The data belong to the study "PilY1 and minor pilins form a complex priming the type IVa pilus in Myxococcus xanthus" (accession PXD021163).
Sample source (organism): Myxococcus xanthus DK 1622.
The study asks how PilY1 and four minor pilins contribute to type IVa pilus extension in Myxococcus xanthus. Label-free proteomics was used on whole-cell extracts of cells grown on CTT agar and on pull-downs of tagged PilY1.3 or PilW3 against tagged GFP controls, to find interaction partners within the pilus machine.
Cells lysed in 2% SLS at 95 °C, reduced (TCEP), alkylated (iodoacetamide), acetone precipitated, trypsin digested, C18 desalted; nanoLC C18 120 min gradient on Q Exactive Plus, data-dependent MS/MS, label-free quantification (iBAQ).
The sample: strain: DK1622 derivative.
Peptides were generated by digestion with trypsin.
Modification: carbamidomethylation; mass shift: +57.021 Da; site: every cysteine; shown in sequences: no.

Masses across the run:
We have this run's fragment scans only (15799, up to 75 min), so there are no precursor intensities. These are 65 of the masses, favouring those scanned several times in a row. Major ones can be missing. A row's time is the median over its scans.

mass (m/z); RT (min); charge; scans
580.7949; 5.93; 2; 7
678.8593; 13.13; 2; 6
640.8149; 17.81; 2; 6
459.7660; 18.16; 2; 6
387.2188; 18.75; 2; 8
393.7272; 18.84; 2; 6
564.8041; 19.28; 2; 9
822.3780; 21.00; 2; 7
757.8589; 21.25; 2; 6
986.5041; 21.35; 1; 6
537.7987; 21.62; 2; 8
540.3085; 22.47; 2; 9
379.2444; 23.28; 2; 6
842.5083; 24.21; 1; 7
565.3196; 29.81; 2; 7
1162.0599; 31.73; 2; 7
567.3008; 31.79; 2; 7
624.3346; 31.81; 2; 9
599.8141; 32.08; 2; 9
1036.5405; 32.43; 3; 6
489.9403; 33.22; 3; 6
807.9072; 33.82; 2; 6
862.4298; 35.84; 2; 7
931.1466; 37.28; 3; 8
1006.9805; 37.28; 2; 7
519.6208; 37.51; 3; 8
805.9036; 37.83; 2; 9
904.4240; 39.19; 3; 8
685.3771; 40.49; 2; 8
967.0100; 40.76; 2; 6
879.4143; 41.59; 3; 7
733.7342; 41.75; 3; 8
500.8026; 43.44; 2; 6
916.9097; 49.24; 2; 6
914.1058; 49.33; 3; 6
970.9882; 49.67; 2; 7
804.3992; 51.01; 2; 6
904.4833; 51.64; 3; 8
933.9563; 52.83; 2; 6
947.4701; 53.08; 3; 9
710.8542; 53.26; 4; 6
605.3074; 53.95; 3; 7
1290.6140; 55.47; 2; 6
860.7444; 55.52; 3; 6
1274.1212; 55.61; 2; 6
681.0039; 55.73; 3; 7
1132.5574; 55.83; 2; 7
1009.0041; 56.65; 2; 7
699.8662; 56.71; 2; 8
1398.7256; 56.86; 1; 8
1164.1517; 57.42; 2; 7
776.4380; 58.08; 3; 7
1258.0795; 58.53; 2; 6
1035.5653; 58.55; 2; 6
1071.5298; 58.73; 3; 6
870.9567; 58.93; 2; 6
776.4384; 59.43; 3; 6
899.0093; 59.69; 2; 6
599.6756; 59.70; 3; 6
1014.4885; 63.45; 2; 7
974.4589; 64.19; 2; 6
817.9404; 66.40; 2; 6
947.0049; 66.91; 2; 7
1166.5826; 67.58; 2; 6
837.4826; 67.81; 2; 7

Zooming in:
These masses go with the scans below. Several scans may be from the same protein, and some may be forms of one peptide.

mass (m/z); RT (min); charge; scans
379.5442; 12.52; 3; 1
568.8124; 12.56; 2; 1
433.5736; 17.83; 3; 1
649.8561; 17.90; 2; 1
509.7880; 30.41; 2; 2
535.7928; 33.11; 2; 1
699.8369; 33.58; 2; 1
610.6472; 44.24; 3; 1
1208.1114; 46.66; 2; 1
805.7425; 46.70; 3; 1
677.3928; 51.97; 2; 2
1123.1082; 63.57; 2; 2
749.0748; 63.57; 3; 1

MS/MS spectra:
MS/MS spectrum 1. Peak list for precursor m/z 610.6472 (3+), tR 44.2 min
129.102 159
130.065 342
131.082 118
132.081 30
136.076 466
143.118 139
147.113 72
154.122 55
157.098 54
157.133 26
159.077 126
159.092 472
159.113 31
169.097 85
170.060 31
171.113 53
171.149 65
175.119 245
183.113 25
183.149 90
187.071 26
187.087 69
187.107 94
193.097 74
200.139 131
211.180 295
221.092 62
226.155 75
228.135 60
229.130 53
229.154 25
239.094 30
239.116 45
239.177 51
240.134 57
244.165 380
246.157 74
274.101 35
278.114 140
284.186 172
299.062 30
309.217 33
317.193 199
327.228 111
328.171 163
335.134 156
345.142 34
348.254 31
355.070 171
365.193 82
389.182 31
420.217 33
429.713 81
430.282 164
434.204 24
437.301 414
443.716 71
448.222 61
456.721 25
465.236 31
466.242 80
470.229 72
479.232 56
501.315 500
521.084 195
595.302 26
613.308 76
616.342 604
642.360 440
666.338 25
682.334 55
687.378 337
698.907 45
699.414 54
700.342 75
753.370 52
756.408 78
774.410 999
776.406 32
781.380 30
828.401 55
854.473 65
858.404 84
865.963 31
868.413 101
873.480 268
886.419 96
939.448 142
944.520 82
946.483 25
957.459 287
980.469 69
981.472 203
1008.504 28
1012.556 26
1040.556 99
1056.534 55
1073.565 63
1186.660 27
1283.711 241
Matches:
#1 VQHTFSWAVSADALAAR: 99%
From: Oligopeptide transporter, OPT family (MXAN_3356, Q1D720)
Marked peaks: 175.119 = y1; 246.157 = y2; 317.193 = y3; 430.282 = y4; 501.315 = y5; 616.342 = y6; 687.378 = y7; 774.410 = y8; 873.480 = y9; 944.520 = y10; 228.135 = b2; 365.193 = b3; 466.242 = b4; 613.308 = b5; 700.342 = b6; 886.419 = b7; 443.716 = b7²⁺; 957.459 = b8; 479.232 = b8²⁺; 1056.534 = b9; 229.130 = y2-NH3; 756.408 = y8-H2O; 595.302 = b5-H2O; 682.334 = b6-H2O; 868.413 = b7-H2O; 939.448 = b8-H2O; 470.229 = b8-H2O²⁺; 200.139 = a2; 131.082 = internal SA-CO; 143.118 = internal AV-CO; 159.077 = internal SA; 159.113 = internal VS-CO; 169.097 = internal VS-H2O; 171.113 = internal AV; 187.071 = internal AD; 187.107 = internal VS; 239.116 = internal HT; 345.142 = internal SADA; 159.092 = immonium W

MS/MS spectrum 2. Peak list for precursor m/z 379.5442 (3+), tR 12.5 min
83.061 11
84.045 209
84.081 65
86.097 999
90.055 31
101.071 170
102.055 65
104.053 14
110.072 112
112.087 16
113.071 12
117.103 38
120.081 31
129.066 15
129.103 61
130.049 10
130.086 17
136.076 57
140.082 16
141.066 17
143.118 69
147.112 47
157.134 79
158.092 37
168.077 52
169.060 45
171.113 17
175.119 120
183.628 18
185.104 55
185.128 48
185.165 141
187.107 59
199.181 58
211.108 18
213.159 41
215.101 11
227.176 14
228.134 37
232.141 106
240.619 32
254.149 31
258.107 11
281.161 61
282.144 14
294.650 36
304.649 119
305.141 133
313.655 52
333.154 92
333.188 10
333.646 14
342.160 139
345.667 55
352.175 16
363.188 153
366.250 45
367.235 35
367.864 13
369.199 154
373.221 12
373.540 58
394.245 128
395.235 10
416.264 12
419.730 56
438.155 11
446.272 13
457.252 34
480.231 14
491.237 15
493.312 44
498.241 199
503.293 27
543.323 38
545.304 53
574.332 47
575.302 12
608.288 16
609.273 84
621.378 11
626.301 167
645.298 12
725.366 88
Matches:
#1 QGLIVQEHGR: 99%
From: Oligopeptide transporter, OPT family (MXAN_3356, Q1D720)
Marked peaks: 175.119 = y1; 232.141 = y2; 369.199 = y3; 185.104 = y3²⁺; 498.241 = y4; 626.301 = y5; 313.655 = y5²⁺; 725.366 = y6; 363.188 = y6²⁺; 419.730 = y7²⁺; 352.175 = y3-NH3; 480.231 = y4-H2O; 240.619 = y4-H2O²⁺; 608.288 = y5-H2O; 609.273 = y5-NH3; 304.649 = y5-H2O²⁺; 305.141 = y5-NH3²⁺; 168.077 = b2-H2O; 169.060 = b2-NH3; 281.161 = b3-H2O; 282.144 = b3-NH3; 394.245 = b4-H2O; 493.312 = b5-H2O; 621.378 = b6-H2O; 101.071 = a1; 158.092 = a2; 373.540 = parent-H2O³⁺; 143.118 = internal GL-CO; 171.113 = internal GL; 185.165 = internal IV-CO; 199.181 = internal LI-CO; 213.159 = internal IV; 227.176 = internal LI; 228.134 = internal VQ; 258.107 = internal QE; 84.045 = immonium E-H2O; 86.097 = immonium L/I; 102.055 = immonium E; 110.072 = immonium H; 112.087 = immonium R-NH3

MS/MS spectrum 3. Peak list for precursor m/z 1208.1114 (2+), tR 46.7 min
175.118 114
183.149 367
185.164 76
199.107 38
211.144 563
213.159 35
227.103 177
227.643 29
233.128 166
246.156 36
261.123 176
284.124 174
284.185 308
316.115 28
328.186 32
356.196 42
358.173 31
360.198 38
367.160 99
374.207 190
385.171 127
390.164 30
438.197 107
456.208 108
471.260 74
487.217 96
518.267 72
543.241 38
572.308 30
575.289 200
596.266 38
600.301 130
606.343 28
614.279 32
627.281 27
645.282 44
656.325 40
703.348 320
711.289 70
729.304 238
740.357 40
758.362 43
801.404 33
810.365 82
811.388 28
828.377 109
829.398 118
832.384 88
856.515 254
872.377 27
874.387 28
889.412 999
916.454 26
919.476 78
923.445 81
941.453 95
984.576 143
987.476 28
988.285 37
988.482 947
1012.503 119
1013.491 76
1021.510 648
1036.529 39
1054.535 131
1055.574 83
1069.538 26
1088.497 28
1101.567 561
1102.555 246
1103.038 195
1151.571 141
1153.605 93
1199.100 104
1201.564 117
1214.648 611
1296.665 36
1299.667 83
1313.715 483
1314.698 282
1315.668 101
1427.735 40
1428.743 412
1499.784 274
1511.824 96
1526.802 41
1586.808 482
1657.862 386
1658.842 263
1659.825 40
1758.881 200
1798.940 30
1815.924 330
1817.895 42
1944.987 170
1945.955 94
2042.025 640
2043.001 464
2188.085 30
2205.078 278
Matches:
#1 LPYPEGTASADVLIVGEQGGTNAR: 99%
From: Oligopeptide transporter, OPT family (MXAN_3356, Q1D720)
Marked peaks: 175.118 = y1; 246.156 = y2; 360.198 = y3; 518.267 = y5; 575.289 = y6; 703.348 = y7; 832.384 = y8; 889.412 = y9; 988.482 = y10; 1101.567 = y11; 1214.648 = y12; 1313.715 = y13; 1428.743 = y14; 1499.784 = y15; 1586.808 = y16; 1657.862 = y17; 1758.881 = y18; 1815.924 = y19; 1944.987 = y20; 2042.025 = y21; 1021.510 = y21²⁺; 2205.078 = y22; 1103.038 = y22²⁺; 1151.571 = y23²⁺; 211.144 = b2; 374.207 = b3; 471.260 = b4; 600.301 = b5; 758.362 = b7; 829.398 = b8; 916.454 = b9; 987.476 = b10; 1201.564 = b12; 1427.735 = b14; 1526.802 = b15; 872.377 = y9-NH3; 1012.503 = y21-H2O²⁺; 356.196 = b3-H2O; 740.357 = b7-H2O; 811.388 = b8-H2O; 183.149 = a2; 572.308 = a5; 1199.100 = parent-H2O²⁺; 185.164 = internal VL-CO; 199.107 = internal PE-CO; 213.159 = internal VL; 227.103 = internal PE; 233.128 = internal PY-CO; 261.123 = internal PY; 284.124 = internal PEG; 328.186 = internal DVL; 358.173 = internal PYP; 385.171 = internal PEGT; 390.164 = internal YPE; 456.208 = internal PEGTA; 487.217 = internal PYPE; 543.241 = internal PEGTAS

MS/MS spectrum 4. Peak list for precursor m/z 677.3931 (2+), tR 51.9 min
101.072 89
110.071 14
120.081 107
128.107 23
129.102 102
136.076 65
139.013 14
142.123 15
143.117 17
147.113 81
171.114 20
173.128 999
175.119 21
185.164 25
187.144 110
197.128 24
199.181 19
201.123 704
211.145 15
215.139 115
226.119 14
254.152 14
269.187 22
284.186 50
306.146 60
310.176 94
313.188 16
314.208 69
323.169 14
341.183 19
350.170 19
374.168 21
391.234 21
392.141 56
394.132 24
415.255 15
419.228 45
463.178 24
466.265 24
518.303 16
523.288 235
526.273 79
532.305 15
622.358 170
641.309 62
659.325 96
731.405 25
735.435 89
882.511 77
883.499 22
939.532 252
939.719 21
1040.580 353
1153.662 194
Matches:
#1 TVITGFIVGGVYK: 99%
From: Oligopeptide transporter, OPT family (MXAN_3356, Q1D720)
Marked peaks: 147.113 = y1; 310.176 = y2; 466.265 = y4; 523.288 = y5; 622.358 = y6; 735.435 = y7; 882.511 = y8; 939.532 = y9; 1040.580 = y10; 1153.662 = y11; 201.123 = b2; 314.208 = b3; 415.255 = b4; 129.102 = y1-H2O; 391.234 = y3-H2O; 173.128 = a2; 187.144 = internal IT-CO; 197.128 = internal IT-H2O; 215.139 = internal IT; 306.146 = internal TGF; 313.188 = internal VGGV; 419.228 = internal ITGF; 120.081 = immonium F; 136.076 = immonium Y

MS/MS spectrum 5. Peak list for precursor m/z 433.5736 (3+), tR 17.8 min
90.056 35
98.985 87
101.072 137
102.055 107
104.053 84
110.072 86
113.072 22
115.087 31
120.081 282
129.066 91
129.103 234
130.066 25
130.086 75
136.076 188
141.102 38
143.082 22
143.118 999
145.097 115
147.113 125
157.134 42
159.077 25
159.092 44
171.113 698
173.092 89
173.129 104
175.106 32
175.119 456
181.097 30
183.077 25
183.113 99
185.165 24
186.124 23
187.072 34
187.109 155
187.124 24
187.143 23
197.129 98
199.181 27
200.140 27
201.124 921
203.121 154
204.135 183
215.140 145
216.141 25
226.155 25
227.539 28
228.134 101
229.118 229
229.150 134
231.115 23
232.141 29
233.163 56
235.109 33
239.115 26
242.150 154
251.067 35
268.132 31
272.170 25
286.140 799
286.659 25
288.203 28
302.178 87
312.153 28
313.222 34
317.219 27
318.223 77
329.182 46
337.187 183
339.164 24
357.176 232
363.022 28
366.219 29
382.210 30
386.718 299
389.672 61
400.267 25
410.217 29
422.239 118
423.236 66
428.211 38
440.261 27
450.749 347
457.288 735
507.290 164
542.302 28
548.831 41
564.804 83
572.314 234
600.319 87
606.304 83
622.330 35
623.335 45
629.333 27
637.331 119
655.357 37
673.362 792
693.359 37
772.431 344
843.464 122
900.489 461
Matches:
#1 VADLGAVTDGPKR: 99%
From: Oligopeptide transporter, OPT family (MXAN_3356, Q1D720)
Marked peaks: 175.119 = y1; 400.267 = y3; 457.288 = y4; 229.150 = y4²⁺; 572.314 = y5; 286.659 = y5²⁺; 673.362 = y6; 337.187 = y6²⁺; 772.431 = y7; 386.718 = y7²⁺; 843.464 = y8; 422.239 = y8²⁺; 900.489 = y9; 450.749 = y9²⁺; 507.290 = y10²⁺; 564.804 = y11²⁺; 600.319 = y12²⁺; 171.113 = b2; 286.140 = b3; 440.261 = y4-NH3; 655.357 = y6-H2O; 268.132 = b3-H2O; 143.118 = a2; 101.072 = internal GA-CO; 129.066 = internal GA; 159.077 = internal AD-CO; 173.129 = internal VT-CO; 183.113 = internal VT-H2O; 187.072 = internal AD; 201.124 = internal VT; 226.155 = internal PK; 228.134 = internal GAV; 229.118 = internal DL; 242.150 = internal LGA; 329.182 = internal GAVT; 357.176 = internal ADLG

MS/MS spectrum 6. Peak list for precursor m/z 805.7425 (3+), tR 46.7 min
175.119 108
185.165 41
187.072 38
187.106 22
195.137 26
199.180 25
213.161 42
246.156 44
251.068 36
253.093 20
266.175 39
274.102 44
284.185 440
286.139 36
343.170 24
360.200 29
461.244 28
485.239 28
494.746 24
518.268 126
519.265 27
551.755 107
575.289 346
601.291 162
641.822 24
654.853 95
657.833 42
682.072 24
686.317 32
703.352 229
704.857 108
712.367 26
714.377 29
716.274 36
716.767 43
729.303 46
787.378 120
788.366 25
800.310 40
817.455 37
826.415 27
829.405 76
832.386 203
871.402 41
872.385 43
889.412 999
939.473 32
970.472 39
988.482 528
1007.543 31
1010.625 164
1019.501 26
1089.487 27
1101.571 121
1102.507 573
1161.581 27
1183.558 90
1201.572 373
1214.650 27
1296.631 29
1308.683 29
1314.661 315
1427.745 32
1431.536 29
The same neutral mass as scan 3, at another charge and at about the same time. Shared peaks include that scan's y5, y6, y7, y8, y9, y10, y11 and y12.
Matches:
#1 LPYPEGTASADVLIVGEQGGTNAR: 99%
From: Oligopeptide transporter, OPT family (MXAN_3356, Q1D720)
Marked peaks: 175.119 = y1; 246.156 = y2; 360.200 = y3; 461.244 = y4; 518.268 = y5; 575.289 = y6; 703.352 = y7; 832.386 = y8; 889.412 = y9; 988.482 = y10; 494.746 = y10²⁺; 1101.571 = y11; 1214.650 = y12; 829.405 = b8; 1102.507 = b11; 1201.572 = b12; 1314.661 = b13; 1427.745 = b14; 343.170 = y3-NH3; 686.317 = y7-NH3; 871.402 = y9-H2O; 872.385 = y9-NH3; 970.472 = y10-H2O; 1183.558 = b12-H2O; 185.165 = internal VL-CO; 187.072 = internal EG; 213.161 = internal VL; 274.102 = internal SAD; 286.139 = internal ADV

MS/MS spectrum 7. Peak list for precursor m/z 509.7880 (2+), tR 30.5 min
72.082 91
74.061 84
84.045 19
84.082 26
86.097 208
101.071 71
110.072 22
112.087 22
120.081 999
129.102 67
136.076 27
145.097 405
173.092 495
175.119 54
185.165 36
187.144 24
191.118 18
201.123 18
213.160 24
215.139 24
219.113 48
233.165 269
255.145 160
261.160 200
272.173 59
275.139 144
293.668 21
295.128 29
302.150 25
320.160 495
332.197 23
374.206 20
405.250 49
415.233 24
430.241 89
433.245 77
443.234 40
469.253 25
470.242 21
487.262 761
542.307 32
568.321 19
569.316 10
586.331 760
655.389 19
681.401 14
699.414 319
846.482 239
Matches:
#1 TAFLVGGTPR: 99%
From: Oligopeptide transporter, OPT family (MXAN_3356, Q1D720)
Marked peaks: 175.119 = y1; 272.173 = y2; 430.241 = y4; 487.262 = y5; 586.331 = y6; 293.668 = y6²⁺; 699.414 = y7; 846.482 = y8; 173.092 = b2; 320.160 = b3; 433.245 = b4; 255.145 = y2-NH3; 469.253 = y5-H2O; 568.321 = y6-H2O; 681.401 = y7-H2O; 302.150 = b3-H2O; 415.233 = b4-H2O; 74.061 = a1; 145.097 = a2; 405.250 = a4; 185.165 = internal LV-CO; 191.118 = internal AF-CO; 213.160 = internal LV; 219.113 = internal AF; 233.165 = internal FL-CO; 261.160 = internal FL; 332.197 = internal AFL; 72.082 = immonium V; 86.097 = immonium L/I; 112.087 = immonium R-NH3; 120.081 = immonium F

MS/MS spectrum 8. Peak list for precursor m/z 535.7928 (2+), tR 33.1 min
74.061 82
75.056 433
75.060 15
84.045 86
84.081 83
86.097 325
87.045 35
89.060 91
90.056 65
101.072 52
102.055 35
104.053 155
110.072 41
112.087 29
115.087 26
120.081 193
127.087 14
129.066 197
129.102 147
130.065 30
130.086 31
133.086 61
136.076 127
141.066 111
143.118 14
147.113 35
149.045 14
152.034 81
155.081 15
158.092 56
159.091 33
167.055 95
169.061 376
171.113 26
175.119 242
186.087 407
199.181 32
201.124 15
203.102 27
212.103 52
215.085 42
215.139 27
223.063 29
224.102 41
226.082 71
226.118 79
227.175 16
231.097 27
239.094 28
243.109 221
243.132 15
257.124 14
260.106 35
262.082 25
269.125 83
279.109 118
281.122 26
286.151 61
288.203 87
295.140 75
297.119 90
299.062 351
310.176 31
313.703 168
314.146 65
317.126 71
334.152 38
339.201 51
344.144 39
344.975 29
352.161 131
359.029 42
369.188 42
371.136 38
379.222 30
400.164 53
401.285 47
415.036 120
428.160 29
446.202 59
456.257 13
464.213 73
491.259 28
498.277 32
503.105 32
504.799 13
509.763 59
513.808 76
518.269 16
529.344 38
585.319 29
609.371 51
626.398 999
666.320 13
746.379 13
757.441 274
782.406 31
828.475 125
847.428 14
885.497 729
Matches:
#1 GQGAMPQLLR: 99%
From: Oligopeptide transporter, OPT family (MXAN_3356, Q1D720)
Marked peaks: 175.119 = y1; 288.203 = y2; 401.285 = y3; 529.344 = y4; 626.398 = y5; 313.703 = y5²⁺; 757.441 = y6; 379.222 = y6²⁺; 828.475 = y7; 885.497 = y8; 186.087 = b2; 243.109 = b3; 314.146 = b4; 609.371 = y5-NH3; 169.061 = b2-NH3; 226.082 = b3-NH3; 297.119 = b4-NH3; 428.160 = b5-NH3; 158.092 = a2; 286.151 = a4; 129.066 = internal GA; 199.181 = internal LL-CO; 226.118 = internal PQ; 227.175 = internal LL; 257.124 = internal QGA; 260.106 = internal GAM; 339.201 = internal PQL; 84.045 = immonium Q-NH3; 86.097 = immonium L/I; 101.072 = immonium Q; 104.053 = immonium M; 112.087 = immonium R-NH3

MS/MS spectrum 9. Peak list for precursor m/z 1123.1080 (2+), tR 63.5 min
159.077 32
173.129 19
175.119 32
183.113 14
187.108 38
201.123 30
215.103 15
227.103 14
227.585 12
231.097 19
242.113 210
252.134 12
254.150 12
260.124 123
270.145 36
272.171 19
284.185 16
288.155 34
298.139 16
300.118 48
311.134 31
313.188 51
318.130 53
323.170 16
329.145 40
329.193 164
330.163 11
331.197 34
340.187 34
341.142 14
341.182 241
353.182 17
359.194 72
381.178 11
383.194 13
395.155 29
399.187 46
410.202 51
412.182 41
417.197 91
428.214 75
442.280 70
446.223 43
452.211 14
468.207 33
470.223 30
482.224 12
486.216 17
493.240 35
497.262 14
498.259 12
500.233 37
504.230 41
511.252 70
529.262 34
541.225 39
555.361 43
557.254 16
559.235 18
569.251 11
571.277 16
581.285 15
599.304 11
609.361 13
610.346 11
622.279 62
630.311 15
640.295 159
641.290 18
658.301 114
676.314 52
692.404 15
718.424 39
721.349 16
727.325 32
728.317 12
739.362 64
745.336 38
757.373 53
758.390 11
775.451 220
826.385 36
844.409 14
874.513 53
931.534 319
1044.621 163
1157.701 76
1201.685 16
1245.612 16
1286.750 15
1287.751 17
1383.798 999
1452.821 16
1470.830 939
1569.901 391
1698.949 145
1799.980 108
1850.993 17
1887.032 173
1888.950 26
Matches:
#1 SATVSTEVSPELLGVGYIIGPR: 99%
From: Oligopeptide transporter, OPT family (MXAN_3356, Q1D720)
Marked peaks: 175.119 = y1; 272.171 = y2; 329.193 = y3; 442.280 = y4; 555.361 = y5; 718.424 = y6; 775.451 = y7; 874.513 = y8; 931.534 = y9; 1044.621 = y10; 1157.701 = y11; 1286.750 = y12; 1383.798 = y13; 692.404 = y13²⁺; 1470.830 = y14; 1569.901 = y15; 1698.949 = y16; 1799.980 = y17; 1887.032 = y18; 159.077 = b2; 260.124 = b3; 359.194 = b4; 446.223 = b5; 676.314 = b7; 1452.821 = y14-H2O; 242.113 = b3-H2O; 341.182 = b4-H2O; 428.214 = b5-H2O; 529.262 = b6-H2O; 658.301 = b7-H2O; 757.373 = b8-H2O; 844.409 = b9-H2O; 331.197 = a4; 173.129 = internal TV-CO; 183.113 = internal TV-H2O; 187.108 = internal VS; 201.123 = internal TV; 227.103 = internal PE; 231.097 = internal TE; 270.145 = internal TVS-H2O; 288.155 = internal TVS; 300.118 = internal STE-H2O; 318.130 = internal STE; 330.163 = internal TEV; 340.187 = internal PEL; 417.197 = internal VSTE; 609.361 = internal PELLGV; 1287.751 = y12 iso1

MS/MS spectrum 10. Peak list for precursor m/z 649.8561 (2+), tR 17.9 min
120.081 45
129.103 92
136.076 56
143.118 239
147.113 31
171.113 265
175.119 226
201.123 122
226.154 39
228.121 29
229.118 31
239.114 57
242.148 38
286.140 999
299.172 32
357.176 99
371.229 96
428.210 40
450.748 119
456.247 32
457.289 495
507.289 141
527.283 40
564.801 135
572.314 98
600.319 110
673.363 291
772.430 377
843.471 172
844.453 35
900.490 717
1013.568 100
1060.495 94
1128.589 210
Same neutral mass as scan 5, in a different charge state and at about the same time. The peaks in common include that scan's y6, y7, y8, y9, y9²⁺, y10²⁺, y11²⁺ and y12²⁺.
Matches:
#1 VADLGAVTDGPKR: 99%
From: Oligopeptide transporter, OPT family (MXAN_3356, Q1D720)
Marked peaks: 175.119 = y1; 457.289 = y4; 572.314 = y5; 673.363 = y6; 772.430 = y7; 843.471 = y8; 900.490 = y9; 450.748 = y9²⁺; 1013.568 = y10; 507.289 = y10²⁺; 1128.589 = y11; 564.801 = y11²⁺; 600.319 = y12²⁺; 171.113 = b2; 286.140 = b3; 456.247 = b5; 527.283 = b6; 143.118 = a2; 201.123 = internal VT; 226.154 = internal PK; 229.118 = internal DL; 242.148 = internal LGA; 357.176 = internal ADLG

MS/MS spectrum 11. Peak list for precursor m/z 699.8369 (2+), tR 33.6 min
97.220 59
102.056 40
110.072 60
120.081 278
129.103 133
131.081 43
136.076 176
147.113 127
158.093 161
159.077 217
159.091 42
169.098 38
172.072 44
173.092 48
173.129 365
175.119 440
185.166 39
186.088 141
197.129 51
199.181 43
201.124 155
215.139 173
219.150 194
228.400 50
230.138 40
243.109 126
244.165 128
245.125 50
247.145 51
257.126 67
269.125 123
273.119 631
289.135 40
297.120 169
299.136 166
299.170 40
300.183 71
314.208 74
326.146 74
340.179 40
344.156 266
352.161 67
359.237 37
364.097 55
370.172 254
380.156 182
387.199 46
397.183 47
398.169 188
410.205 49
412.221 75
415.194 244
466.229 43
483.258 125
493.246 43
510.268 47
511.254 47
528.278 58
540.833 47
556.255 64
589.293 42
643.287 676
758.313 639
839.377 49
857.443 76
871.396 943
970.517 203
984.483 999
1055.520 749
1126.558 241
Matches:
#1 GQSAAMSPPPQKEA: 90%
From: Oligopeptide transporter, OPT family (MXAN_3356, Q1D720)
Marked peaks: 984.483 = y9; 1055.520 = y10; 1126.558 = y11; 186.088 = b2; 273.119 = b3; 344.156 = b4; 415.194 = b5; 326.146 = b4-H2O; 397.183 = b5-H2O; 398.169 = b5-NH3; 158.093 = a2; 245.125 = a3; 387.199 = a5; 483.258 = internal PQKE; 102.056 = immonium E

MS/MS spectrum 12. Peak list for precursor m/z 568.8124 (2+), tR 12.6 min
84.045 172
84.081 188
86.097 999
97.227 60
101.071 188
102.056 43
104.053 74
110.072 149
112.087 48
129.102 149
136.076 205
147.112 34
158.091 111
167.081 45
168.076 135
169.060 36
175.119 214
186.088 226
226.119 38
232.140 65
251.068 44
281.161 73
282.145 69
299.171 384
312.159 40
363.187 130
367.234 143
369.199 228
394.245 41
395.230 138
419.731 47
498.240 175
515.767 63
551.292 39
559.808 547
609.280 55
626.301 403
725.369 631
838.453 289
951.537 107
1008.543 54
The same neutral mass as scan 2, in a different charge state and at about the same time. The peaks in common include that scan's y1, y2, y3, y4, y5, y6, y6²⁺ and y7²⁺.
Matches:
#1 QGLIVQEHGR: 99%
From: Oligopeptide transporter, OPT family (MXAN_3356, Q1D720)
Marked peaks: 175.119 = y1; 232.140 = y2; 369.199 = y3; 498.240 = y4; 626.301 = y5; 725.369 = y6; 363.187 = y6²⁺; 838.453 = y7; 419.731 = y7²⁺; 951.537 = y8; 186.088 = b2; 299.171 = b3; 609.280 = y5-NH3; 168.076 = b2-H2O; 169.060 = b2-NH3; 281.161 = b3-H2O; 282.145 = b3-NH3; 394.245 = b4-H2O; 395.230 = b4-NH3; 101.071 = a1; 158.091 = a2; 559.808 = parent-H2O²⁺; 84.045 = immonium E-H2O; 86.097 = immonium L/I; 102.056 = immonium E; 110.072 = immonium H; 112.087 = immonium R-NH3

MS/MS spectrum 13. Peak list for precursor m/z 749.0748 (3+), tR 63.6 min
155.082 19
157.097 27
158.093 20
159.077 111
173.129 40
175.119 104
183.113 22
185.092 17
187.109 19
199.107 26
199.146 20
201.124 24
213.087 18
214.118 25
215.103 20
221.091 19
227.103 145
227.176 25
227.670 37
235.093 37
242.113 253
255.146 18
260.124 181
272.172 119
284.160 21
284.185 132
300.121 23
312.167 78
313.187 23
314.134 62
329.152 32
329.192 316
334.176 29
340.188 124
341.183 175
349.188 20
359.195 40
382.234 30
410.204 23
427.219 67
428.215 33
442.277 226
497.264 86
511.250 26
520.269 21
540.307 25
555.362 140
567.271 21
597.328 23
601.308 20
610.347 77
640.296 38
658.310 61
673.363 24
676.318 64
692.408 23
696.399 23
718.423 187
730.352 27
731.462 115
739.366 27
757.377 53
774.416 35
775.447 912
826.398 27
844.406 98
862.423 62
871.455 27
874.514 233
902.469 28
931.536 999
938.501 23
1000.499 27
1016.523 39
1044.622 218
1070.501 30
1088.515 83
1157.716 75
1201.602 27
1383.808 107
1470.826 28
Same neutral mass as scan 9, at another charge and at about the same time. Recurring here: scan 9's y7, y8, y9, y10, y11, y13, y13²⁺ and y14.
Matches:
#1 SATVSTEVSPELLGVGYIIGPR: 99%
From: Oligopeptide transporter, OPT family (MXAN_3356, Q1D720)
Marked peaks: 175.119 = y1; 272.172 = y2; 329.192 = y3; 442.277 = y4; 555.362 = y5; 718.423 = y6; 775.447 = y7; 874.514 = y8; 931.536 = y9; 1044.622 = y10; 1157.716 = y11; 1383.808 = y13; 692.408 = y13²⁺; 1470.826 = y14; 159.077 = b2; 260.124 = b3; 359.195 = b4; 676.318 = b7; 862.423 = b9; 1088.515 = b11; 1201.602 = b12; 158.093 = y1-NH3; 255.146 = y2-NH3; 312.167 = y3-NH3; 242.113 = b3-H2O; 341.183 = b4-H2O; 428.215 = b5-H2O; 658.310 = b7-H2O; 757.377 = b8-H2O; 844.406 = b9-H2O; 1070.501 = b11-H2O; 155.082 = internal GP; 157.097 = internal GV; 173.129 = internal TV-CO; 183.113 = internal TV-H2O; 185.092 = internal SP; 187.109 = internal VS; 199.107 = internal PE-CO; 201.124 = internal TV; 214.118 = internal GVG; 221.091 = internal GY; 227.103 = internal PE; 227.176 = internal LL; 284.160 = internal VSP; 314.134 = internal SPE; 334.176 = internal GYI; 340.188 = internal PEL; 427.219 = internal SPEL

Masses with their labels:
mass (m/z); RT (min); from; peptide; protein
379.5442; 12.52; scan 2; QGLIVQEHGR; Oligopeptide transporter, OPT family (Q1D720)
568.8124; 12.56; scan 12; QGLIVQEHGR; Oligopeptide transporter, OPT family (Q1D720)
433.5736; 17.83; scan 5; VADLGAVTDGPKR; Oligopeptide transporter, OPT family (Q1D720)
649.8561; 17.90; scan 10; VADLGAVTDGPKR; Oligopeptide transporter, OPT family (Q1D720)
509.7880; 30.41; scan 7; TAFLVGGTPR; Oligopeptide transporter, OPT family (Q1D720)
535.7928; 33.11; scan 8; GQGAMPQLLR; Oligopeptide transporter, OPT family (Q1D720)
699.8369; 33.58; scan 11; GQSAAMSPPPQKEA; Oligopeptide transporter, OPT family (Q1D720)
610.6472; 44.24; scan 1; VQHTFSWAVSADALAAR; Oligopeptide transporter, OPT family (Q1D720)
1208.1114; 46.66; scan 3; LPYPEGTASADVLIVGEQGGTNAR; Oligopeptide transporter, OPT family (Q1D720)
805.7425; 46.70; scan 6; LPYPEGTASADVLIVGEQGGTNAR; Oligopeptide transporter, OPT family (Q1D720)
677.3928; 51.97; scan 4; TVITGFIVGGVYK; Oligopeptide transporter, OPT family (Q1D720)
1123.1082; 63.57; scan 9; SATVSTEVSPELLGVGYIIGPR; Oligopeptide transporter, OPT family (Q1D720)
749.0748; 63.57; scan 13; SATVSTEVSPELLGVGYIIGPR; Oligopeptide transporter, OPT family (Q1D720)

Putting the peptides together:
- Scans 1, 2, 3, 4, 5, 6, 7, 8, 9, 10, 11, 12 and 13: 9 peptides of Oligopeptide transporter, OPT family (MXAN_3356, Q1D720). These scans cover residues 148-194, 216-237, 328-337, 451-460, 510-526, 579-591 and 808-821 of its 821 residues.